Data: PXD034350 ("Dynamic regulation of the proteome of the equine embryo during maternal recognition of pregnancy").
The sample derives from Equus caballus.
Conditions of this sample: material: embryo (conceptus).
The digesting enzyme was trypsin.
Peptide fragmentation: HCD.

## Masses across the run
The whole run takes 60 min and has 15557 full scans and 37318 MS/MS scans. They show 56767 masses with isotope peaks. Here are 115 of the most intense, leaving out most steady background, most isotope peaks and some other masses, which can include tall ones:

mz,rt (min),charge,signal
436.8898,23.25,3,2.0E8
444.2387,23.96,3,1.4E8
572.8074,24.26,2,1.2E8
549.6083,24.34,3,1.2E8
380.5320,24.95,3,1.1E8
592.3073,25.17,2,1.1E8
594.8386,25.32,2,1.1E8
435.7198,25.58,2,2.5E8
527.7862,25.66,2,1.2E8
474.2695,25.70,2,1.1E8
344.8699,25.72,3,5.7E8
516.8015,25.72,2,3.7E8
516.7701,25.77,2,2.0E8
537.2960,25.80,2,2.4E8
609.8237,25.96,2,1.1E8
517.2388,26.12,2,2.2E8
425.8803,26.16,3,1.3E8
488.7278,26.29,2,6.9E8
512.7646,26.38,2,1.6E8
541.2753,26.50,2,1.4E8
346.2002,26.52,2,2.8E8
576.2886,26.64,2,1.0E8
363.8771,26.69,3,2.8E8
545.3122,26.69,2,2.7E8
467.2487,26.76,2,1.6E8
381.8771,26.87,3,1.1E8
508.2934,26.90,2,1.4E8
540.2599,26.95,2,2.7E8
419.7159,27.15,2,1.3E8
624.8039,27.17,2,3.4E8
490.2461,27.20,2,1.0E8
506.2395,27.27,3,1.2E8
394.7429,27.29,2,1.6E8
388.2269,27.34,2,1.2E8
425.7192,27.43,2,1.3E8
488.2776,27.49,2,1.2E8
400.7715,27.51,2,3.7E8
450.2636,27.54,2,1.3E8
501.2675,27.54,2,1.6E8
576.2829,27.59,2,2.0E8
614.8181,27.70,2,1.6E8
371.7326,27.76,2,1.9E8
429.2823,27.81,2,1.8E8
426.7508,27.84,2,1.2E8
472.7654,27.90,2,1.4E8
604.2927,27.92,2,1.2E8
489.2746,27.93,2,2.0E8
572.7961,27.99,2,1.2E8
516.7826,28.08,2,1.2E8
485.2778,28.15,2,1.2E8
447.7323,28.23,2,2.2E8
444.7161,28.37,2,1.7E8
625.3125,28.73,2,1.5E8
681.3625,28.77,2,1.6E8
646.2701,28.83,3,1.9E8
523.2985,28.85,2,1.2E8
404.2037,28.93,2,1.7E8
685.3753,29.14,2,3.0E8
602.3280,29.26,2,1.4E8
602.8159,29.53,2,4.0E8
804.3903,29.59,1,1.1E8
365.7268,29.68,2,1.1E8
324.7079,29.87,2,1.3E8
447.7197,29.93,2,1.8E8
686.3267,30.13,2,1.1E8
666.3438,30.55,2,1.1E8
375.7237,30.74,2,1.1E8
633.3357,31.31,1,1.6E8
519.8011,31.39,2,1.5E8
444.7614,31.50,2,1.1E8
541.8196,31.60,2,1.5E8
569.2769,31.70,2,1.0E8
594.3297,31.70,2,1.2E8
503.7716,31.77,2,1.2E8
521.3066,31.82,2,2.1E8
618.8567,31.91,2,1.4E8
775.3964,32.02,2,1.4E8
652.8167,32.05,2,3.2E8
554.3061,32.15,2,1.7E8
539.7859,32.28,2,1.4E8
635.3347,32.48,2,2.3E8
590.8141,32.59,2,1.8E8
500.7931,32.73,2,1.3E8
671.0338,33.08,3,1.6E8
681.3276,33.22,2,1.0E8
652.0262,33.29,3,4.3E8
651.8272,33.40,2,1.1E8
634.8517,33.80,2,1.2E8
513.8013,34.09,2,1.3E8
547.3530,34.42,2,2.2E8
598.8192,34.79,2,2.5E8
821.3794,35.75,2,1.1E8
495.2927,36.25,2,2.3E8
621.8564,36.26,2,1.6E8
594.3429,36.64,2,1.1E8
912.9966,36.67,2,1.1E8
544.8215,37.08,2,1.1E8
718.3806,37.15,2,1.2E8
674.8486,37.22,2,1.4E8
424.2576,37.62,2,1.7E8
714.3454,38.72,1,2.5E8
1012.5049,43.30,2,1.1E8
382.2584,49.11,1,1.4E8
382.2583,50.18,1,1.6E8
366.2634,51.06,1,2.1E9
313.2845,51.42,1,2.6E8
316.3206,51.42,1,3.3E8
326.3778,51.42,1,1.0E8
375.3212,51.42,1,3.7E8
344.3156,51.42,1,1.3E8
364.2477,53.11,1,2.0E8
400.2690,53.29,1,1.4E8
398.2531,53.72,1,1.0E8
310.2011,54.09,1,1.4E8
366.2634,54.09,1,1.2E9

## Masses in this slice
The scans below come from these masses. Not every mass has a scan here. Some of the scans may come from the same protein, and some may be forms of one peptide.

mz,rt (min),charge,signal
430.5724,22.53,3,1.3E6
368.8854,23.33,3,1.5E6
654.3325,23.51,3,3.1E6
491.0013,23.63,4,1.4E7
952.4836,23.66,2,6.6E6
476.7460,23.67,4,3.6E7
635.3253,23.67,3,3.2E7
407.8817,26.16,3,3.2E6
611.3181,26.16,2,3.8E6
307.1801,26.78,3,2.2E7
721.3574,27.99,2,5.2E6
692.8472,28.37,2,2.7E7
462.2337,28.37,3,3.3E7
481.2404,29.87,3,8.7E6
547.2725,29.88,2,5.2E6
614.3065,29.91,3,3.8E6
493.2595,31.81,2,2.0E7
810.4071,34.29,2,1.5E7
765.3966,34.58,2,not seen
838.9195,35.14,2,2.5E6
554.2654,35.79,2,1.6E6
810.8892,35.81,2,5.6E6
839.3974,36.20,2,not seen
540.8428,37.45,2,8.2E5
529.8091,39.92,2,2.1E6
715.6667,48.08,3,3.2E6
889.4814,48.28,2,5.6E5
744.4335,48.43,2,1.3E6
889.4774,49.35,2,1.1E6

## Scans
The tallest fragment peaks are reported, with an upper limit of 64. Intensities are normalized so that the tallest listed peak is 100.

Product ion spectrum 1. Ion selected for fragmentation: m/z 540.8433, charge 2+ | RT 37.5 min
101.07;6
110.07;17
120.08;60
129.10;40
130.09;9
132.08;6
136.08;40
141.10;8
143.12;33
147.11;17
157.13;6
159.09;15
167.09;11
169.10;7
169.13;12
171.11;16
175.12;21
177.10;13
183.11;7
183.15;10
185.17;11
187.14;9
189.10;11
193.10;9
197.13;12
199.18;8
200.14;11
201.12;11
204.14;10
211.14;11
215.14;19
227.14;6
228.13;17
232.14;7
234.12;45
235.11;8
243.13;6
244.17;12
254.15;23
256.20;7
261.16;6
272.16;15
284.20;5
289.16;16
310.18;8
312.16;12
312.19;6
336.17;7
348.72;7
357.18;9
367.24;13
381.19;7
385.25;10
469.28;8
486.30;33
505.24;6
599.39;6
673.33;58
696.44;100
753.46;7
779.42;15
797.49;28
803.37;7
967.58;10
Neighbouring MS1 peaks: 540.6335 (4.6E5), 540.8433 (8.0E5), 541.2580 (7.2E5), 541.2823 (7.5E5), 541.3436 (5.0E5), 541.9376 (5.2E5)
Labelled peaks: {"175.12": "y1 +R", "486.30": "y4 +PLT", "599.39": "y5 +L", "696.44": "y6 +P", "348.72": "y6^2", "797.49": "y7 +T", "171.11": "b2 +LG", "284.20": "b3 +I", "385.25": "b4 +T", "469.28": "y4-NH3", "367.24": "b4-H2O", "143.12": "a2", "256.20": "a3", "254.15": "int(GIT-H2O)", "272.16": "int(GIT)", "312.19": "int(ITP)"}
Sequences that fit:
1. LGITPLPLTR: 99%
Source protein: Microtubule associated protein 1S (MAP1S, F7CBN7)

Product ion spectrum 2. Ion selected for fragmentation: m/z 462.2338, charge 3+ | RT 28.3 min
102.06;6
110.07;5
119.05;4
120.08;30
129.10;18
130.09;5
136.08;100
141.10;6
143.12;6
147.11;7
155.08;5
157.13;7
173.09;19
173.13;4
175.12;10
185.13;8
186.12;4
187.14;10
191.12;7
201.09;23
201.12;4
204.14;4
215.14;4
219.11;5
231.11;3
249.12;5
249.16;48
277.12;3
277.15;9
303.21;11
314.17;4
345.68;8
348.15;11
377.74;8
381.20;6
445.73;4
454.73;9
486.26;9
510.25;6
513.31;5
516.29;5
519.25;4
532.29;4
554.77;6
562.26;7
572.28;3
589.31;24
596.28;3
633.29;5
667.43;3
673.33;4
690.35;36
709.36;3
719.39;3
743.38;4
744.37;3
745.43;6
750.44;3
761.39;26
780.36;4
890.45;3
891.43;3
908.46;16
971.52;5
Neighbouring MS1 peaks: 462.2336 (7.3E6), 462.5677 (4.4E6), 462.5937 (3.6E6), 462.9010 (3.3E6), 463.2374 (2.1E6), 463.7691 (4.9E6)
Labelled peaks: {"147.11": "y1 +K", "303.21": "y2 +R", "532.29": "y4 +ND", "589.31": "y5 +G", "690.35": "y6 +T", "345.68": "y6^2", "761.39": "y7 +A", "381.20": "y7^2", "908.46": "y8 +F", "454.73": "y8^2", "519.25": "y9^2 +E", "554.77": "y10^2 +A", "277.15": "b2 +YL", "129.10": "y1-H2O", "130.09": "y1-NH3", "572.28": "y5-NH3", "743.38": "y7-H2O", "744.37": "y7-NH3", "890.45": "y8-H2O", "891.43": "y8-NH3", "445.73": "y8-H2O^2", "510.25": "y9-H2O^2", "249.16": "a2", "155.08": "int(AT-H2O)", "157.13": "int(LA-CO)", "173.09": "int(AT)", "185.13": "int(LA)", "191.12": "int(FA-CO)", "201.09": "int(AE)", "219.11": "int(FA)", "249.12": "int(EF-CO)", "277.12": "int(EF)", "314.17": "int(LAE)", "348.15": "int(AEF)", "102.06": "imm(E)", "120.08": "imm(F)", "136.08": "imm(Y)"}
Sequences that fit:
1. YLAEFATGNDRK: 99%
Source protein: 14-3-3 protein epsilon (YWHAE, F6XA04)

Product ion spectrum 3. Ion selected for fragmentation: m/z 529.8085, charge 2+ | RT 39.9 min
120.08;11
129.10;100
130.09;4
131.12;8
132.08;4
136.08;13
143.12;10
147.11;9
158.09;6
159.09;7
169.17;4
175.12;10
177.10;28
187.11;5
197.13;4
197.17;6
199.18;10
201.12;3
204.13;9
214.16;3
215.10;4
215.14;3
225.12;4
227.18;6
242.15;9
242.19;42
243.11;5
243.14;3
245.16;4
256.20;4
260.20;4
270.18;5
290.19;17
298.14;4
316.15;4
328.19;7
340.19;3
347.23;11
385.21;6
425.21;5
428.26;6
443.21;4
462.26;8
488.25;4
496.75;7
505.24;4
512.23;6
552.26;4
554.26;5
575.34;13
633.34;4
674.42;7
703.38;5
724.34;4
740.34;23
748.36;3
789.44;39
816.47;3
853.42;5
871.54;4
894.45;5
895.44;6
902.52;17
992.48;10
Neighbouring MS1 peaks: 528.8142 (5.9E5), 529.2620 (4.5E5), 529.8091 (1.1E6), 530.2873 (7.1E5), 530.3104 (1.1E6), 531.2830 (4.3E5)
Labelled peaks: {"147.11": "y1 +K", "260.20": "y2 +I", "347.23": "y3 +S", "462.26": "y4 +D", "575.34": "y5 +L", "789.44": "y7 +DV", "902.52": "y8 +L", "270.18": "b2 +[+57.0215]-VL", "385.21": "b3 +D", "130.09": "y1-NH3", "129.10": "a1", "242.19": "a2", "201.12": "int(SI)", "298.14": "int(LDS-H2O)", "316.15": "int(LDS)", "328.19": "int(LDV)", "443.21": "int(DVLD)"}
Sequences that fit:
1. [+57.0215]-VLDVLDSIK: 85%
Source protein: Carbonic anhydrase (CA2, F6YS25)

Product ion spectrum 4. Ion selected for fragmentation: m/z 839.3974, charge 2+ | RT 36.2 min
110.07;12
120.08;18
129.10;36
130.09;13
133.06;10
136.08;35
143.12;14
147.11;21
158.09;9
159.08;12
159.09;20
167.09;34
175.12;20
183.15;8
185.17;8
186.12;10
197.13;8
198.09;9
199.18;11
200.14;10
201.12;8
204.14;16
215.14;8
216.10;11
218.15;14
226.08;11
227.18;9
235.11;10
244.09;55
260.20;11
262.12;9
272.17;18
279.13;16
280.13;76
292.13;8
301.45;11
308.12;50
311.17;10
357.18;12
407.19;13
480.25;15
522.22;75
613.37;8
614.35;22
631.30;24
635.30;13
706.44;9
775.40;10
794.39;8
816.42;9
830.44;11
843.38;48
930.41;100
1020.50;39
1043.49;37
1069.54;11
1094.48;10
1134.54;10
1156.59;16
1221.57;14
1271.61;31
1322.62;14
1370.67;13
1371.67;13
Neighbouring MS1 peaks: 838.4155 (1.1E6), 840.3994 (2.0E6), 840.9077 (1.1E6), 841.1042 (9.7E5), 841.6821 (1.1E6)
Labelled peaks: {"175.12": "y1 +R", "272.17": "y2 +P", "631.30": "y5 +C[+57.0215]QA", "843.38": "y7 +PD", "930.41": "y8 +S", "1043.49": "y9 +I", "1271.61": "y11 +DL", "1370.67": "y12 +V", "308.12": "b2 +[+57.0215]-SY", "407.19": "b3 +V", "522.22": "b4 +D", "635.30": "b5 +L", "158.09": "y1-NH3", "280.13": "a2", "199.18": "int(LI-CO)", "201.12": "int(IS)", "227.18": "int(LI)", "136.08": "imm(Y)", "1371.67": "y12 iso1"}
Sequences that fit:
1. [+57.0215]-SYVDLISPDC[+57.0215]QAPR: 70%
Source protein: Transcobalamin-2 (TCN2, A0A9L0TR27), if the peptide is right

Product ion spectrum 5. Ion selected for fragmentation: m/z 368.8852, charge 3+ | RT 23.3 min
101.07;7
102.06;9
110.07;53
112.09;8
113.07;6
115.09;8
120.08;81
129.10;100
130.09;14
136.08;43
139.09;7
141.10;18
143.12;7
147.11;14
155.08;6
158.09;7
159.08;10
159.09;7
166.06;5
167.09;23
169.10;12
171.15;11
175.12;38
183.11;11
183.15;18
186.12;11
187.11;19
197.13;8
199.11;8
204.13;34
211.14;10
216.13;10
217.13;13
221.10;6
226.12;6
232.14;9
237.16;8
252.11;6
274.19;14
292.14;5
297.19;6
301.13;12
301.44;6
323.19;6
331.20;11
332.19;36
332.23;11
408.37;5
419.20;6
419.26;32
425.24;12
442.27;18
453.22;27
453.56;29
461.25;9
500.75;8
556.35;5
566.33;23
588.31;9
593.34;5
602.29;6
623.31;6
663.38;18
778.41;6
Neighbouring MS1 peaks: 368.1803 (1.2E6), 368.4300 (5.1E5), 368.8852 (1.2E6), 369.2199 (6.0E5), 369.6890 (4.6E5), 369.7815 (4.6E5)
Labelled peaks: {"204.13": "y1 +K[+57.0215]", "332.23": "y2 +K", "419.26": "y3 +S", "566.33": "y4 +F", "663.38": "y5 +P", "332.19": "y5^2", "778.41": "y6 +D", "442.27": "b4", "186.12": "y1-H2O", "187.11": "y1-NH3", "323.19": "y5-H2O^2", "211.14": "b2-NH3", "425.24": "b4-NH3", "120.08": "imm(F)"}
Sequences that fit:
1. KVVDPFSKK[+57.0215]: 45%
2. KVVDPFSK[+57.0215]K: 30%
Source protein: Small ribosomal subunit protein eS1 (RPS3A, F6Z1Z7), if the peptide is right

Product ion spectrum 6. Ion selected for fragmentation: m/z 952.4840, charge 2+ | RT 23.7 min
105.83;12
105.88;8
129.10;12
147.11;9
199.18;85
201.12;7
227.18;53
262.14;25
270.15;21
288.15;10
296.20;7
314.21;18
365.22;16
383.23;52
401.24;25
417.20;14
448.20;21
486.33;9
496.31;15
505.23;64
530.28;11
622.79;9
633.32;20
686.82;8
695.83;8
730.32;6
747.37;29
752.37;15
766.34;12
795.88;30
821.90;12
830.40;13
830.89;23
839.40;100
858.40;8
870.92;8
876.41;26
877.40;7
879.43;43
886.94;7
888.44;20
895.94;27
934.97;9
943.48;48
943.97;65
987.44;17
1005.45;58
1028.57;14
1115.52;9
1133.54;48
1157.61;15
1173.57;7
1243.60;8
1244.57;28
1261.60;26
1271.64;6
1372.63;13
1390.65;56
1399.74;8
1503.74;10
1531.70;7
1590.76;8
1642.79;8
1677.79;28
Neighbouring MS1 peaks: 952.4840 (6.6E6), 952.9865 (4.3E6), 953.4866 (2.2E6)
Labelled peaks: {"147.11": "y1 +K", "262.14": "y2 +D", "448.20": "y4 +GE", "505.23": "y5 +G", "633.32": "y6 +K", "747.37": "y7 +N", "876.41": "y8 +E", "1005.45": "y9 +E", "1133.54": "y10 +K", "1261.60": "y11 +Q", "1390.65": "y12 +E", "695.83": "y12^2", "1503.74": "y13 +I", "752.37": "y13^2", "1590.76": "y14 +S", "795.88": "y14^2", "1677.79": "y15 +S", "839.40": "y15^2", "895.94": "y16^2 +I", "227.18": "b2 +II", "314.21": "b3 +S", "401.24": "b4 +S", "1028.57": "b9", "1157.61": "b10 +E", "1271.64": "b11 +N", "1399.74": "b12 +K", "879.43": "b16^2", "129.10": "y1-H2O", "858.40": "y8-H2O", "987.44": "y9-H2O", "1243.60": "y11-H2O", "1244.57": "y11-NH3", "622.79": "y11-NH3^2", "1372.63": "y12-H2O", "686.82": "y12-H2O^2", "830.40": "y15-H2O^2", "830.89": "y15-NH3^2", "886.94": "y16-H2O^2", "296.20": "b3-H2O", "383.23": "b4-H2O", "496.31": "b5-H2O", "870.92": "b16-NH3^2", "199.18": "a2", "943.48": "parent-H2O^2", "943.97": "parent-NH3^2", "201.12": "int(IS)", "270.15": "int(ISS-H2O)", "288.15": "int(ISS)", "417.20": "int(SSIE)"}
Sequences that fit:
1. IISSIEQKEENKGGEDK: 99%
Source protein: 14-3-3 protein epsilon (YWHAE, F6XA04)

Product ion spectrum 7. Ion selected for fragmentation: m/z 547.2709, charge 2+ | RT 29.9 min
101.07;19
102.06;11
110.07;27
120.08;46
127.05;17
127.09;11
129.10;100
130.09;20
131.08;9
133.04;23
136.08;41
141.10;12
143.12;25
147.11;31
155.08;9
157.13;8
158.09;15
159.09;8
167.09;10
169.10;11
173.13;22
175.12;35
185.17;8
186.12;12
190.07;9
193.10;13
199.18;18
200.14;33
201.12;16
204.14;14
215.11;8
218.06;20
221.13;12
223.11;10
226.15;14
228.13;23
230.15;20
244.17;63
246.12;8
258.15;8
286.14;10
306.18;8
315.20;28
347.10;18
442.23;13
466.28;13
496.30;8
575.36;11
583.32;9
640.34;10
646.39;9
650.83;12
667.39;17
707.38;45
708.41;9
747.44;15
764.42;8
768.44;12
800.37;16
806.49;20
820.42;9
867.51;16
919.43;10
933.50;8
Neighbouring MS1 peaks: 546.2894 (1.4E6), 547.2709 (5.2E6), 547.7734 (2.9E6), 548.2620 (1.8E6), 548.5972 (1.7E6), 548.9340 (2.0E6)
Labelled peaks: {"147.11": "y1 +K", "244.17": "y2 +P", "315.20": "y3 +A", "575.36": "y5 +FI", "646.39": "y6 +A", "747.44": "y7 +T", "933.50": "y9 +GE", "218.06": "b2 +C[+57.0215]G", "347.10": "b3 +E", "129.10": "y1-H2O", "130.09": "y1-NH3", "226.15": "y2-H2O", "133.04": "a1", "190.07": "a2", "102.06": "imm(E)", "120.08": "imm(F)"}
Sequences that fit:
1. C[+57.0215]GETAFIAPK: 99%
Source protein: Bifunctional phosphoribosylaminoimidazole carboxylase/phosphoribosylaminoimidazole succinocarboxamide synthetase (PAICS, A0A9L0S927)

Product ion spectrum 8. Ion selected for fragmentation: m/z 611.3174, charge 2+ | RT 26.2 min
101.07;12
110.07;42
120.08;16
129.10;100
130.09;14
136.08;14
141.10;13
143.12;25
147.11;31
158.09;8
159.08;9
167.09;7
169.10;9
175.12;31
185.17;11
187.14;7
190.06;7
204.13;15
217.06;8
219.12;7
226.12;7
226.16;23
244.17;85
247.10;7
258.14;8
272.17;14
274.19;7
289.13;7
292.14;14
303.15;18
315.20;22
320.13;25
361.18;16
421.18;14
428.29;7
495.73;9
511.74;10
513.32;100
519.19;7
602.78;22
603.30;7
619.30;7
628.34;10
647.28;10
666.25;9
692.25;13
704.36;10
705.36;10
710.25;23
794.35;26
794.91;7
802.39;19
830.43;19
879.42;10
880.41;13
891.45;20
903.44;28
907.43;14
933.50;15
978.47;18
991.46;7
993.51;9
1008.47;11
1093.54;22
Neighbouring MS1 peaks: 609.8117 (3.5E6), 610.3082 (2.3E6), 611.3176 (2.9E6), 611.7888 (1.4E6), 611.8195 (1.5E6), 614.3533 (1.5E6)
Against scan 7, the neutral mass is about 128.09 Da heavier. Recurring here: that scan's y1, y2, y3 and y9.
Labelled peaks: {"147.11": "y1 +K", "244.17": "y2 +P", "315.20": "y3 +A", "428.29": "y4 +I", "933.50": "y9", "1093.54": "y10 +C[+57.0215]", "289.13": "b2 +KC[+57.0215]", "647.28": "b6", "794.35": "b7 +F", "907.43": "b8 +I", "978.47": "b9 +A", "129.10": "y1-H2O", "130.09": "y1-NH3", "226.16": "y2-H2O", "120.08": "imm(F)"}
Sequences that fit:
1. KC[+57.0215]GETAFIAPK: 99%
Source protein: Bifunctional phosphoribosylaminoimidazole carboxylase/phosphoribosylaminoimidazole succinocarboxamide synthetase (PAICS, A0A9L0S927)

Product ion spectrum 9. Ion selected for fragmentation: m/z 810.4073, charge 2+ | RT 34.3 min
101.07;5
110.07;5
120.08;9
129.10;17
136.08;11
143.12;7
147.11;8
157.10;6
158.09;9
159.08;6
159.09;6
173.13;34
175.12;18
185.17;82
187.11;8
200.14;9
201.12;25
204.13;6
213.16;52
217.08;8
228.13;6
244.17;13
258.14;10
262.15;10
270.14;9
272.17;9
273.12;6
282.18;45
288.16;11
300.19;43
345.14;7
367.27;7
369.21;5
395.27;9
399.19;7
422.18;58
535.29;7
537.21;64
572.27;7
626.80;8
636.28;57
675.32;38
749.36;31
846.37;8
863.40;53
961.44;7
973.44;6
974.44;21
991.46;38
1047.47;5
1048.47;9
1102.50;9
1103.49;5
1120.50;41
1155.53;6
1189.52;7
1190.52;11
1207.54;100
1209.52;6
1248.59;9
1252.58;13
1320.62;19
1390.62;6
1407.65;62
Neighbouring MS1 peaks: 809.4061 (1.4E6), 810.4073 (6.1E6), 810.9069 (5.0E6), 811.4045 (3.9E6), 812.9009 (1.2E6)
Labelled peaks: {"175.12": "y1 +R", "262.15": "y2 +S", "422.18": "y3 +C[+57.0215]", "537.21": "y4 +D", "636.28": "y5 +V", "749.36": "y6 +L", "863.40": "y7 +N", "991.46": "y8 +Q", "1120.50": "y9 +E", "1207.54": "y10 +S", "1320.62": "y11 +L", "1407.65": "y12 +S", "213.16": "b2 +LV", "300.19": "b3 +S", "158.09": "y1-NH3", "846.37": "y7-NH3", "974.44": "y8-NH3", "1102.50": "y9-H2O", "1103.49": "y9-NH3", "1189.52": "y10-H2O", "1190.52": "y10-NH3", "1390.62": "y12-NH3", "282.18": "b3-H2O", "395.27": "b4-H2O", "185.17": "a2", "173.13": "int(SL-CO)", "187.11": "int(VS)", "200.14": "int(NL-CO)", "201.12": "int(SL)", "217.08": "int(SE)", "228.13": "int(NL)", "270.14": "int(SLS-H2O)", "288.16": "int(SLS)", "345.14": "int(SEQ)", "101.07": "imm(Q)"}
Sequences that fit:
1. LVSLSEQNLVDC[+57.0215]SR: 99%
Source protein: Cathepsin V (CTSV, F7BPX8)

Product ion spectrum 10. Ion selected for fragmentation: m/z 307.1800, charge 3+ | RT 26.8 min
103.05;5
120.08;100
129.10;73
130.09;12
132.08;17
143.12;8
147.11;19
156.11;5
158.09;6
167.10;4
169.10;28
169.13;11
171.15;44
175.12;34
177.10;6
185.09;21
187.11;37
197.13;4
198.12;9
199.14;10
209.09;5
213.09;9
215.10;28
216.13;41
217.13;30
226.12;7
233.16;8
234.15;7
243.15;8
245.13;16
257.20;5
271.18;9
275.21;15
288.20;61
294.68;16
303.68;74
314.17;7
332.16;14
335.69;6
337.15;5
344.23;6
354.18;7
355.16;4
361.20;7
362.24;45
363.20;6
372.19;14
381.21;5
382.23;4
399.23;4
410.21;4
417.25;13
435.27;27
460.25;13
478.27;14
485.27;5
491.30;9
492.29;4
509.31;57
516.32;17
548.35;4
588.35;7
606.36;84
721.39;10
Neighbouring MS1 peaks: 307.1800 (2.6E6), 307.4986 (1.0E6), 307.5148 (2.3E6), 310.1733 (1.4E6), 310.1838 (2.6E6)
Labelled peaks: {"147.11": "y1 +K", "275.21": "y2 +K", "362.24": "y3 +S", "509.31": "y4 +F", "606.36": "y5 +P", "303.68": "y5^2", "721.39": "y6 +D", "361.20": "y6^2", "199.14": "b2 +VV", "314.17": "b3 +D", "129.10": "y1-H2O", "130.09": "y1-NH3", "257.20": "y2-H2O", "344.23": "y3-H2O", "491.30": "y4-H2O", "588.35": "y5-H2O", "294.68": "y5-H2O^2", "171.15": "a2", "185.09": "int(DP-CO)", "187.11": "int(VD-CO)", "198.12": "int(SK-H2O)", "213.09": "int(DP)", "215.10": "int(VD)", "216.13": "int(SK)", "217.13": "int(PF-CO)", "245.13": "int(PF)", "332.16": "int(PFS)", "460.25": "int(PFSK)", "120.08": "imm(F)"}
Sequences that fit:
1. VVDPFSKK: 99%
Source protein: Small ribosomal subunit protein eS1 (RPS3A, F6Z1Z7)

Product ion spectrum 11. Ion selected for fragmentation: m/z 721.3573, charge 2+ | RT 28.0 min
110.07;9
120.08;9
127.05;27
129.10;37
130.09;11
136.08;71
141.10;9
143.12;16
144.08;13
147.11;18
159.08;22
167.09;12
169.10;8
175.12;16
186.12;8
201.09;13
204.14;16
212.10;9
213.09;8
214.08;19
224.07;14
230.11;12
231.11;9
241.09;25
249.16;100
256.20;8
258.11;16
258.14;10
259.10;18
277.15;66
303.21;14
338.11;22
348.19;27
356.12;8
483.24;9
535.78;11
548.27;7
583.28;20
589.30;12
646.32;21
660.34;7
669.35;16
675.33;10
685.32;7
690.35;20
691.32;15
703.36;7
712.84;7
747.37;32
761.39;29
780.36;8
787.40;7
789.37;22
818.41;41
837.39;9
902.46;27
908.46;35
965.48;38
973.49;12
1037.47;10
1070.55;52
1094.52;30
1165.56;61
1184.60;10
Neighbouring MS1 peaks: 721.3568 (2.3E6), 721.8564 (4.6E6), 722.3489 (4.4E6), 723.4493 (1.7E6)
Against scan 2, the neutral mass is about 57.02 Da heavier. Shared peaks include that scan's b2, y1 and y2. Shifted by that mass: that scan's y4 to 589.30, y5 to 646.32, y6 to 747.37, y7 to 818.41, y8 to 965.48.
Labelled peaks: {"147.11": "y1 +K", "303.21": "y2 +R", "589.30": "y4 +ND[+57.0215]", "646.32": "y5 +G", "747.37": "y6 +T", "818.41": "y7 +A", "965.48": "y8 +F", "483.24": "y8^2", "1094.52": "y9 +E", "1165.56": "y10 +A", "583.28": "y10^2", "277.15": "b2 +YL", "348.19": "b3 +A", "129.10": "y1-H2O", "130.09": "y1-NH3", "249.16": "a2", "712.84": "parent-NH3^2", "159.08": "int(TG)", "201.09": "int(AE)", "212.10": "int(ATG-H2O)", "230.11": "int(ATG)", "120.08": "imm(F)", "136.08": "imm(Y)"}
Sequences that fit:
1. YLAEFATGND[+57.0215]RK: 70%
Source protein: 14-3-3 protein epsilon (YWHAE, F6XA04), if the peptide is right

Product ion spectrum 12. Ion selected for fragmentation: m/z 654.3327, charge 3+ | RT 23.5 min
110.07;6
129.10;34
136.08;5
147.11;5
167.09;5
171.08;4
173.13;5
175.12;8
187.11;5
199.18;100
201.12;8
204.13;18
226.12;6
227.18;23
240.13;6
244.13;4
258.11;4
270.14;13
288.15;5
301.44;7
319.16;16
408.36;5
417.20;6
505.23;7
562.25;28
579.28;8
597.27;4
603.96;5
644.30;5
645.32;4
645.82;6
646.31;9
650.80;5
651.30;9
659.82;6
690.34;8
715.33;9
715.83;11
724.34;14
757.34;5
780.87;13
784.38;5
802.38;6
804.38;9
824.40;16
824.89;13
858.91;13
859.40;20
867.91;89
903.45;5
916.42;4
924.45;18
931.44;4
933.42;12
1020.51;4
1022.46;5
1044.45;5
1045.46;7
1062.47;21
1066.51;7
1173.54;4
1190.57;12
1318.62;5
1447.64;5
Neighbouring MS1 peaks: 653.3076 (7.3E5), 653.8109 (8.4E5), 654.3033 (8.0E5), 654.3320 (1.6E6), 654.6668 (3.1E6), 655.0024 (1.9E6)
Compared with scan 6, the neutral mass is about 57.02 Da heavier. The peaks in common include scan 6's b2 and y1. Shifted by that mass: scan 6's y2 to 319.16, y4 to 505.23, y5 to 562.25, y6 to 690.34, y8 to 933.42.
Labelled peaks: {"147.11": "y1 +K", "319.16": "y2 +D[+57.0215]", "505.23": "y4 +GE", "562.25": "y5 +G", "690.34": "y6 +K", "933.42": "y8 +EN", "1062.47": "y9 +E", "1190.57": "y10 +K", "1318.62": "y11 +Q", "659.82": "y11^2", "724.34": "y12^2 +E", "780.87": "y13^2 +I", "824.40": "y14^2 +S", "867.91": "y15^2 +S", "924.45": "y16^2 +I", "227.18": "b2 +II", "129.10": "y1-H2O", "1173.54": "y10-NH3", "650.80": "y11-H2O^2", "651.30": "y11-NH3^2", "715.33": "y12-H2O^2", "715.83": "y12-NH3^2", "858.91": "y15-H2O^2", "859.40": "y15-NH3^2", "199.18": "a2", "173.13": "int(IS-CO)", "201.12": "int(IS)", "258.11": "int(EQ)", "270.14": "int(ISS-H2O)", "288.15": "int(ISS)", "417.20": "int(SSIE)"}
Sequences that fit:
1. IISSIEQKEENKGGED[+57.0215]K: 55%
2. IISSIEQKEENKGGEDK[+57.0215]: 10%
3. IISSIEQKEENKGGE[+57.0215]DK: 10%
Source protein: 14-3-3 protein epsilon (YWHAE, F6XA04), if the peptide is right

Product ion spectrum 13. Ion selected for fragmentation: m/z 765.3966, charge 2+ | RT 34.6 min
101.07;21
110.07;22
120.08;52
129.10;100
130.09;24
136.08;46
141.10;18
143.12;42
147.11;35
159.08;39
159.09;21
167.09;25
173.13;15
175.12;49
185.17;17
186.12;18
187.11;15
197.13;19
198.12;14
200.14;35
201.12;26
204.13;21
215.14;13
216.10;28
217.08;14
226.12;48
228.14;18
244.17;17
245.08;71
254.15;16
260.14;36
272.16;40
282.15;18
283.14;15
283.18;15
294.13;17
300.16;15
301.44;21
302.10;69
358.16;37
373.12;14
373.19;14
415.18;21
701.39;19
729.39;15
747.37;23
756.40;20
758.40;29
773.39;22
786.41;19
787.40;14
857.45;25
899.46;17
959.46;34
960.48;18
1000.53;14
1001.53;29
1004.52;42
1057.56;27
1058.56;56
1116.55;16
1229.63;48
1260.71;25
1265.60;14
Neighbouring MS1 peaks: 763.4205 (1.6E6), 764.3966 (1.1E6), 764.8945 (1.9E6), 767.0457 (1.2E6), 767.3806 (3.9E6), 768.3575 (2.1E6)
Labelled peaks: {"147.11": "y1 +K", "773.39": "y7", "959.46": "y8 +W", "200.14": "b2 +KA", "756.40": "b6", "960.48": "b8 +GF", "129.10": "y1-H2O", "130.09": "y1-NH3", "101.07": "imm(Q)", "120.08": "imm(F)", "136.08": "imm(Y)", "159.09": "imm(W)"}
Sequences that fit:
1. KAQELWGFTYGTK selected as M+1: 55%
Source protein: Transcobalamin-2 (TCN2, A0A9L0TR27), if the peptide is right

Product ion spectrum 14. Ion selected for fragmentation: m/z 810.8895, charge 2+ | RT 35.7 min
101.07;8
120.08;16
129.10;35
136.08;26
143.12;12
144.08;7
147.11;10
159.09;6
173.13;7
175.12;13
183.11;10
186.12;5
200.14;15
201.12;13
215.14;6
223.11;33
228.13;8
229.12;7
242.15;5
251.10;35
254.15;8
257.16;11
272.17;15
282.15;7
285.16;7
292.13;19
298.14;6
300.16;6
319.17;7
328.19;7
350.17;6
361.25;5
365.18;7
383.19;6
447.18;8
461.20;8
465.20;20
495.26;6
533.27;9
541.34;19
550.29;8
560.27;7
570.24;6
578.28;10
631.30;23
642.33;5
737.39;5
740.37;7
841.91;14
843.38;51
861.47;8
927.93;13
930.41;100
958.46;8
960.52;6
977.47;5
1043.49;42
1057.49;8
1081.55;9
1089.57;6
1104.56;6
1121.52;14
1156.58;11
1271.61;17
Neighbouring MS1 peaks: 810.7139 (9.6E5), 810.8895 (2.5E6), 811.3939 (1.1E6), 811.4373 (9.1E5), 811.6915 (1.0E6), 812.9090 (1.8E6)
Labelled peaks: {"175.12": "y1 +R", "272.17": "y2 +P", "631.30": "y5 +C[+57.0215]QA", "843.38": "y7 +PD", "930.41": "y8 +S", "1043.49": "y9 +I", "1156.58": "y10 +L", "1271.61": "y11 +D", "251.10": "b2 +SY", "350.17": "b3 +V", "465.20": "b4 +D", "578.28": "b5 +L", "447.18": "b4-H2O", "560.27": "b5-H2O", "223.11": "a2", "550.29": "a5", "173.13": "int(IS-CO)", "183.11": "int(IS-H2O)", "201.12": "int(IS)", "229.12": "int(DL)", "328.19": "int(VDL)", "101.07": "imm(Q)", "136.08": "imm(Y)"}
Sequences that fit:
1. SYVDLISPDC[+57.0215]QAPR: 99%
Source protein: Transcobalamin-2 (TCN2, A0A9L0TR27)

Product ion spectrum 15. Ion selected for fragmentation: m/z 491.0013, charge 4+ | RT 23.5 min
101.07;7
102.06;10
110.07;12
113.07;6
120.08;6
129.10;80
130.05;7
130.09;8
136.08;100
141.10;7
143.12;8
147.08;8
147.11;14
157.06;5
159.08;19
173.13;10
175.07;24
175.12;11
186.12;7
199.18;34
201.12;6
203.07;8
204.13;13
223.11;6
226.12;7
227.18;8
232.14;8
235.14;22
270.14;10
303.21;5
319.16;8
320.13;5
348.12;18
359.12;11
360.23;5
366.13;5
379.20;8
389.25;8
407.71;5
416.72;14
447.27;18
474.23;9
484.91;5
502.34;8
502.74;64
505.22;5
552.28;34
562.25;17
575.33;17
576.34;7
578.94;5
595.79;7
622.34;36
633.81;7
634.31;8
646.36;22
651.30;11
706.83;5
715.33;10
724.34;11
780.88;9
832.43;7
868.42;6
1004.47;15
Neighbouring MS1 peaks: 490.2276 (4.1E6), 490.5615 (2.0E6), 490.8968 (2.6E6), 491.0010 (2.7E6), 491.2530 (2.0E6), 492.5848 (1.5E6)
Compared with scan 6, this peptide measures about 57.02 Da heavier. Recurring here: scan 6's b2 and y1. Moved by the same mass, divided by the ion's charge: that scan's y2 to 319.16, y4 to 505.22, y5 to 562.25, y12^2 to 724.34, y13^2 to 780.88.
Labelled peaks: {"147.11": "y1 +K", "319.16": "y2 +D[+57.0215]", "505.22": "y4 +GE", "562.25": "y5 +G", "595.79": "y10^2", "724.34": "y12^2 +EQ", "780.88": "y13^2 +I", "578.94": "y15^3 +SS", "227.18": "b2 +II", "129.10": "y1-H2O", "130.09": "y1-NH3", "651.30": "y11-NH3^2", "715.33": "y12-H2O^2", "199.18": "a2", "101.07": "imm(Q)", "102.06": "imm(E)"}
Sequences that fit:
1. IISSIEQKEENKGGED[+57.0215]K: 70%
2. IISSIEQKEENKGGE[+57.0215]DK: 5%
Source protein: 14-3-3 protein epsilon (YWHAE, F6XA04), if the peptide is right

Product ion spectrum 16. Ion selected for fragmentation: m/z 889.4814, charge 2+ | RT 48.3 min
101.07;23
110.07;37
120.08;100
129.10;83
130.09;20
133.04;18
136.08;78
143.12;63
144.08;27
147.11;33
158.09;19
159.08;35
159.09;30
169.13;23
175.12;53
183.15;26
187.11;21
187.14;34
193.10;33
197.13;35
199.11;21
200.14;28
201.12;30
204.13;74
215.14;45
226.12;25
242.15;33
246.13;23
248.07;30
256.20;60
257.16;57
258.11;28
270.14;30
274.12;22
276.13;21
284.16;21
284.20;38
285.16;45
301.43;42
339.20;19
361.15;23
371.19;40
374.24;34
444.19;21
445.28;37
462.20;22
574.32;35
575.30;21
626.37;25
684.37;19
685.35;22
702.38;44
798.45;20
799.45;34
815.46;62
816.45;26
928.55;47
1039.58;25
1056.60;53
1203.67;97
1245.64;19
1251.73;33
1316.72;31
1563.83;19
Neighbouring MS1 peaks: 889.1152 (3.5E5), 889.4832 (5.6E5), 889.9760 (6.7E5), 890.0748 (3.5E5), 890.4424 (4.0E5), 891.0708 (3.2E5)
Labelled peaks: none made
Sequences that fit: no reliable match

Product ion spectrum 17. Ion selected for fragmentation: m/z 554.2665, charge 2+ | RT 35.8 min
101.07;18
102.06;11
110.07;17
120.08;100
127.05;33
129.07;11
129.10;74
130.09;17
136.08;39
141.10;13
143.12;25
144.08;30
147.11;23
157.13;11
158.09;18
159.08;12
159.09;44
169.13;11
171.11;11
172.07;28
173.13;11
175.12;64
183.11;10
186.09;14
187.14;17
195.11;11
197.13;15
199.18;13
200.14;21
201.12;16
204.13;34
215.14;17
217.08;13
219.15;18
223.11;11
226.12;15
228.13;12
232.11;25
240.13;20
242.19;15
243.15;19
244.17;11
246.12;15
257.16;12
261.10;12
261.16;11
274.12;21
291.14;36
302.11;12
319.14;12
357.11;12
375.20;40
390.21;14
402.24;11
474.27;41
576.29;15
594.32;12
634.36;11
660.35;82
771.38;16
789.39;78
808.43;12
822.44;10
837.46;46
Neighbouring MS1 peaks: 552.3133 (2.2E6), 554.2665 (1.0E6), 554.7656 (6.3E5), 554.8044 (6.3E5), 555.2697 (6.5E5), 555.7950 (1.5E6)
Labelled peaks: {"175.12": "y1 +R", "375.20": "y3 +AE", "474.27": "y4 +V", "660.35": "y5 +W", "789.39": "y6 +E", "172.07": "b1 +[+57.0215]-N", "319.14": "b2 +F", "158.09": "y1-NH3", "771.38": "y6-H2O", "302.11": "b2-NH3", "144.08": "a1", "291.14": "a2", "143.12": "int(VA-CO)", "171.11": "int(VA)", "102.06": "imm(E)", "120.08": "imm(F)", "159.09": "imm(W)"}
Sequences that fit:
1. [+57.0215]-NFEWVAER: 85%
Source protein: Bifunctional phosphoribosylaminoimidazole carboxylase/phosphoribosylaminoimidazole succinocarboxamide synthetase (PAICS, A0A9L0S927)

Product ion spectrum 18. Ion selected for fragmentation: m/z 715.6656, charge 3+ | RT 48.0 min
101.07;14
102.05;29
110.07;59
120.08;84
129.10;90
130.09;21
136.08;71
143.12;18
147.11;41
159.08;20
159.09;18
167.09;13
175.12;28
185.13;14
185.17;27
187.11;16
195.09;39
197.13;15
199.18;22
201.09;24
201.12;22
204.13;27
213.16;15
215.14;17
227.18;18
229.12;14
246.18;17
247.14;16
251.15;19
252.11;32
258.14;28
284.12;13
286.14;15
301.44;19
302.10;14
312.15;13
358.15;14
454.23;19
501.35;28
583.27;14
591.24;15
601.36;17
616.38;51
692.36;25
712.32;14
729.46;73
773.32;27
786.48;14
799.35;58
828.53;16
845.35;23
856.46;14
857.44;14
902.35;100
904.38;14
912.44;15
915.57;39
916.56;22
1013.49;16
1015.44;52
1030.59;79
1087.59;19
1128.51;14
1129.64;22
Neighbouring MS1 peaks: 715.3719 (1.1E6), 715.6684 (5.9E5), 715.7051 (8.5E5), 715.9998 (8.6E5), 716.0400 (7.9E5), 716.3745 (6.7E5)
Labelled peaks: none made
Sequences that fit: none found

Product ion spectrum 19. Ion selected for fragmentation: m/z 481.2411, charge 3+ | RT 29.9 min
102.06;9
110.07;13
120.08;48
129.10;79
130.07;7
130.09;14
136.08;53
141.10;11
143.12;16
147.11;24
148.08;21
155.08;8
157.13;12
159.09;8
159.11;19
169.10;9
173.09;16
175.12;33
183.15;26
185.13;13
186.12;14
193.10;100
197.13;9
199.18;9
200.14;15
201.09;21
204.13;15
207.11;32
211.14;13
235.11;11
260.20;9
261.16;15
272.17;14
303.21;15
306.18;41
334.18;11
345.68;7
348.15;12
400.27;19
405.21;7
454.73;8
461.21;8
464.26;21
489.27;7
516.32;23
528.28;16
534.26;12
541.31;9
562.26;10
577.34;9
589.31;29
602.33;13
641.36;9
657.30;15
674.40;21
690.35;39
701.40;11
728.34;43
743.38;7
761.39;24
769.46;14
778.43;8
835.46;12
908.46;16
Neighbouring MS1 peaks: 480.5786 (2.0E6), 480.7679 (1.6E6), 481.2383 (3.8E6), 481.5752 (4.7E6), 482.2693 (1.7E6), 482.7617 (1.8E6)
Compared with scan 2, this peptide measures about 57.02 Da heavier. Shared peaks include that scan's y1, y2, y5, y6, y6^2, y7, y8 and y8^2. Shifted by that mass: that scan's b2 to 334.18.
Labelled peaks: {"147.11": "y1 +K", "303.21": "y2 +R", "589.31": "y5 +GND", "690.35": "y6 +T", "345.68": "y6^2", "761.39": "y7 +A", "908.46": "y8 +F", "454.73": "y8^2", "334.18": "b2 +[+57.0215]-YL", "405.21": "b3 +A", "534.26": "b4 +E", "129.10": "y1-H2O", "130.09": "y1-NH3", "743.38": "y7-H2O", "193.10": "a1", "306.18": "a2", "348.15": "int(AEF)", "102.06": "imm(E)", "120.08": "imm(F)", "136.08": "imm(Y)"}
Sequences that fit:
1. [+57.0215]-YLAEFATGNDRK: 75%
Source protein: 14-3-3 protein epsilon (YWHAE, F6XA04), if the peptide is right

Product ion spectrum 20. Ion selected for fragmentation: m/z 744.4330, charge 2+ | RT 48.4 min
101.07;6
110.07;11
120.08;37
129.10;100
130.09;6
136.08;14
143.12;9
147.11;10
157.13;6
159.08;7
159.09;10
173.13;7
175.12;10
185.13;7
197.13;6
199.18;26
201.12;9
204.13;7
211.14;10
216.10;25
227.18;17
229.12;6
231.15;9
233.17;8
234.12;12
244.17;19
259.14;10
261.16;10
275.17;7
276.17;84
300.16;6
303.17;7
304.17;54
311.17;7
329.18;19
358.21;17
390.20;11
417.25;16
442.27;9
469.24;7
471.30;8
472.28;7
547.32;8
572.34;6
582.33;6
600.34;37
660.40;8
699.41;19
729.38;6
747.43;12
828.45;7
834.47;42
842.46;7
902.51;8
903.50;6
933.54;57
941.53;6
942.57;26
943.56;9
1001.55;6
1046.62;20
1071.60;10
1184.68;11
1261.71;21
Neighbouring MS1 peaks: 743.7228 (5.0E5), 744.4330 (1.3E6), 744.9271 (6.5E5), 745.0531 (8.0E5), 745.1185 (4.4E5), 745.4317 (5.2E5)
Labelled peaks: {"147.11": "y1 +K", "244.17": "y2 +P", "472.28": "y4 +EV", "942.57": "y8", "1071.60": "y9 +E", "1184.68": "y10 +L", "304.17": "b2 +[+57.0215]-VF", "417.25": "b3 +L", "903.50": "b7", "130.09": "y1-NH3", "129.10": "a1", "276.17": "a2", "358.21": "int(PLF)", "390.20": "int(FLE)", "471.30": "int(PLFL)", "600.34": "int(PLFLE)", "699.41": "int(PLFLEV)", "120.08": "imm(F)"}
Sequences that fit:
1. [+57.0215]-VFLEPLFLEVPK: 65%
Source protein: Cathepsin V (CTSV, F7BPX8), if the peptide is right

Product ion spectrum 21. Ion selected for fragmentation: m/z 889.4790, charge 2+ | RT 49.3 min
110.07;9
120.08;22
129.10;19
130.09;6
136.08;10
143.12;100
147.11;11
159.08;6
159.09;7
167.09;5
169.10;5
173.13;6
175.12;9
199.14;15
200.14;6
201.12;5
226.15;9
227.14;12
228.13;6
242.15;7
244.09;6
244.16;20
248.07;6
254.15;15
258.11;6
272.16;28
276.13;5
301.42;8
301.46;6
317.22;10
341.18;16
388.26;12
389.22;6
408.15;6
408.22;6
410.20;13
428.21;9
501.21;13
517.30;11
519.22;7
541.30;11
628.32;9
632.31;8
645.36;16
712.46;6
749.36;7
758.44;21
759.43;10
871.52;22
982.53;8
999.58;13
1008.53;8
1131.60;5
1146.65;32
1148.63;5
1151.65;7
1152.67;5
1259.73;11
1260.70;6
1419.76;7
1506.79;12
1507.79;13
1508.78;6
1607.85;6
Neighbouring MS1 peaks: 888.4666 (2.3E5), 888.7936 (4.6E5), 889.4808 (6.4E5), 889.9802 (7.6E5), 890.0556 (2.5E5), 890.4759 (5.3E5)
Labelled peaks: {"147.11": "y1 +K", "317.22": "y3 +GI", "388.26": "y4 +A", "517.30": "y5 +E", "645.36": "y6 +Q", "758.44": "y7 +L", "871.52": "y8 +L", "999.58": "y9 +Q", "1146.65": "y10 +F", "1259.73": "y11 +I", "1419.76": "y12 +C[+57.0215]", "1506.79": "y13 +S", "1607.85": "y14 +T", "272.16": "b2 +[+57.0215]-IT", "519.22": "b4 +SC[+57.0215]", "632.31": "b5 +I", "129.10": "y1-H2O", "130.09": "y1-NH3", "628.32": "y6-NH3", "254.15": "b2-H2O", "341.18": "b3-H2O", "501.21": "b4-H2O", "143.12": "a1", "244.16": "a2", "242.15": "int(QL)", "248.07": "int(SC[+57.0215])", "258.11": "int(QE)", "276.13": "int(FQ)", "389.22": "int(IFQ)", "120.08": "imm(F)", "1507.79": "y13 iso1"}
Sequences that fit:
1. [+57.0215]-ITSC[+57.0215]IFQLLQEAGIK: 85%
Source protein: Bifunctional phosphoribosylaminoimidazole carboxylase/phosphoribosylaminoimidazole succinocarboxamide synthetase (PAICS, A0A9L0S927)

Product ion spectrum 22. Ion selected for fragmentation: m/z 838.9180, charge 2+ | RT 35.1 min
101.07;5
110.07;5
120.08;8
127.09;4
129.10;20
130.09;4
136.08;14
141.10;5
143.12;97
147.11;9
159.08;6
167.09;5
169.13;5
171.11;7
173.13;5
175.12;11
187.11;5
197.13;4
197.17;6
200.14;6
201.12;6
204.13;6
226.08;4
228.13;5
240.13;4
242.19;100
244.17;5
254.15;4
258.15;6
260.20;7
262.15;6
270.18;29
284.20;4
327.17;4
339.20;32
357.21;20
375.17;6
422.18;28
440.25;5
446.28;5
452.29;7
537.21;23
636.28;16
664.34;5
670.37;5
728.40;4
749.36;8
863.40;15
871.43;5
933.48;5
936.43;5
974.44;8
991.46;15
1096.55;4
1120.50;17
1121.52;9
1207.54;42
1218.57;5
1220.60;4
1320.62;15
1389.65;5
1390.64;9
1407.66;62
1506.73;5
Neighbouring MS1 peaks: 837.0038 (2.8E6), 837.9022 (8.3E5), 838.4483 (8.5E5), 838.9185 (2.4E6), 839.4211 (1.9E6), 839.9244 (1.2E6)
Against scan 9, the neutral mass is about 57.02 Da heavier. The peaks in common include scan 9's y5, y6, y7, y8, y9, y10, y11 and y12. Moved by the same mass: that scan's b2 to 270.18, b3 to 357.21.
Labelled peaks: {"175.12": "y1 +R", "262.15": "y2 +S", "422.18": "y3 +C[+57.0215]", "537.21": "y4 +D", "636.28": "y5 +V", "749.36": "y6 +L", "863.40": "y7 +N", "991.46": "y8 +Q", "1120.50": "y9 +E", "1207.54": "y10 +S", "1320.62": "y11 +L", "1407.66": "y12 +S", "1506.73": "y13 +V", "171.11": "b1 +[+57.0215]-L", "270.18": "b2 +V", "357.21": "b3 +S", "974.44": "y8-NH3", "1389.65": "y12-H2O", "339.20": "b3-H2O", "452.29": "b4-H2O", "143.12": "a1", "242.19": "a2", "173.13": "int(SL-CO)", "187.11": "int(VS)", "200.14": "int(NL-CO)", "201.12": "int(SL)", "228.13": "int(NL)", "101.07": "imm(Q)"}
Sequences that fit:
1. [+57.0215]-LVSLSEQNLVDC[+57.0215]SR: 80%
Source protein: Cathepsin V (CTSV, F7BPX8), if the peptide is right

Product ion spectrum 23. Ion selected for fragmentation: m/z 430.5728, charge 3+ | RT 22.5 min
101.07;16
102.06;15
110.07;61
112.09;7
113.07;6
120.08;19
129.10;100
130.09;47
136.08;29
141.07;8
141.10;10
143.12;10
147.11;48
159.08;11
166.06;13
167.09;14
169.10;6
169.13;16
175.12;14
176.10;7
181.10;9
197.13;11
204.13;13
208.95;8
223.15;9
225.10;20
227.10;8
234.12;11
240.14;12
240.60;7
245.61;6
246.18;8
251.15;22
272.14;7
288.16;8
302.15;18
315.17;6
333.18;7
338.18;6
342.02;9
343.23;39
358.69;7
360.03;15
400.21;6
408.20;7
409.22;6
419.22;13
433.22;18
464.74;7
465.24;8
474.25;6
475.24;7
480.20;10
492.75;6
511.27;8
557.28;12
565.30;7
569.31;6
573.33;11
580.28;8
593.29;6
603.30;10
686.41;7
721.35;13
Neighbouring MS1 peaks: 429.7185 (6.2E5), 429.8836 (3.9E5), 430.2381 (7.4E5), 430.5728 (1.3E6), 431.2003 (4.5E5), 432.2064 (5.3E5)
Labelled peaks: {"147.11": "y1 +K", "246.18": "y2 +V", "343.23": "y3 +P", "573.33": "y5 +TE", "686.41": "y6 +L", "251.15": "b2 +LH", "338.18": "b3 +S", "475.24": "b4 +H", "603.30": "b5 +Q", "302.15": "b5^2", "358.69": "b6^2 +L", "409.22": "b7^2 +T", "129.10": "y1-H2O", "130.09": "y1-NH3", "511.27": "y9-NH3^2", "400.21": "b7-H2O^2", "464.74": "b8-H2O^2", "223.15": "a2", "101.07": "imm(Q)", "102.06": "imm(E)", "110.07": "imm(H)", "465.24": "b8-H2O^2 iso1"}
Sequences that fit:
1. LHSHQLTEPVK selected as M+1: 99%
Source protein: Tripartite motif containing 16 (TRIM16, A0A3Q2H6T2)

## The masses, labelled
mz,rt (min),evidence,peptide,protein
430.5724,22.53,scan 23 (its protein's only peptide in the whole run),LHSHQLTEPVK selected as M+1,TRIM16 (rests on one peptide)
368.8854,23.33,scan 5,KVVDPFSKK[+57.0215] (only a guess),"RPS3A, if the peptide is right"
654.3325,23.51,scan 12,IISSIEQKEENKGGED[+57.0215]K (uncertain),"YWHAE, if the peptide is right"
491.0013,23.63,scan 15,IISSIEQKEENKGGED[+57.0215]K (uncertain),"YWHAE, if the peptide is right"
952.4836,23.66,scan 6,IISSIEQKEENKGGEDK,YWHAE
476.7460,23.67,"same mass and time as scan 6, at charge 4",IISSIEQKEENKGGEDK,YWHAE
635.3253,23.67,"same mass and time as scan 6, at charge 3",IISSIEQKEENKGGEDK,YWHAE
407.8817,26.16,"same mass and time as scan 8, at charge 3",KC[+57.0215]GETAFIAPK,PAICS
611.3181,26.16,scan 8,KC[+57.0215]GETAFIAPK,PAICS
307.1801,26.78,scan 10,VVDPFSKK,RPS3A
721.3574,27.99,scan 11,YLAEFATGND[+57.0215]RK (uncertain),"YWHAE, if the peptide is right"
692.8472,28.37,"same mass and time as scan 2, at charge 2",YLAEFATGNDRK,YWHAE
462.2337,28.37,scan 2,YLAEFATGNDRK,YWHAE
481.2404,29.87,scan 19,[+57.0215]-YLAEFATGNDRK (uncertain),"YWHAE, if the peptide is right"
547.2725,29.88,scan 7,C[+57.0215]GETAFIAPK,PAICS
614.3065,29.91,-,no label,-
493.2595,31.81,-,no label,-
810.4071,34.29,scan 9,LVSLSEQNLVDC[+57.0215]SR,CTSV
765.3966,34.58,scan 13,KAQELWGFTYGTK selected as M+1 (uncertain),"TCN2, if the peptide is right"
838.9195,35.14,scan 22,[+57.0215]-LVSLSEQNLVDC[+57.0215]SR (uncertain),"CTSV, if the peptide is right"
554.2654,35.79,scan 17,[+57.0215]-NFEWVAER,PAICS
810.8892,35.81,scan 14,SYVDLISPDC[+57.0215]QAPR,TCN2
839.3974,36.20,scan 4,[+57.0215]-SYVDLISPDC[+57.0215]QAPR (uncertain),"TCN2, if the peptide is right"
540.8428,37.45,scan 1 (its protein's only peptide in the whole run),LGITPLPLTR,MAP1S (rests on one peptide)
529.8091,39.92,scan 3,[+57.0215]-VLDVLDSIK,CA2
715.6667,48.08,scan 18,no label,-
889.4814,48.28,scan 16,no label,-
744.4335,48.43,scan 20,[+57.0215]-VFLEPLFLEVPK (uncertain),"CTSV, if the peptide is right"
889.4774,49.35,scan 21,[+57.0215]-ITSC[+57.0215]IFQLLQEAGIK,PAICS

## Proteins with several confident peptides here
- Scans 2 and 6: 2 peptides of 14-3-3 protein epsilon (YWHAE, F6XA04). These scans cover residues 54-70 and 123-134 of its 247 residues. Scans 11, 12, 15 and 19 may belong here too.
- Scans 7, 8, 17 and 21: 4 peptides of Bifunctional phosphoribosylaminoimidazole carboxylase/phosphoribosylaminoimidazole succinocarboxamide synthetase (PAICS, A0A9L0S927). These scans cover residues 221-235, 241-251 and 409-416 of its 586 residues.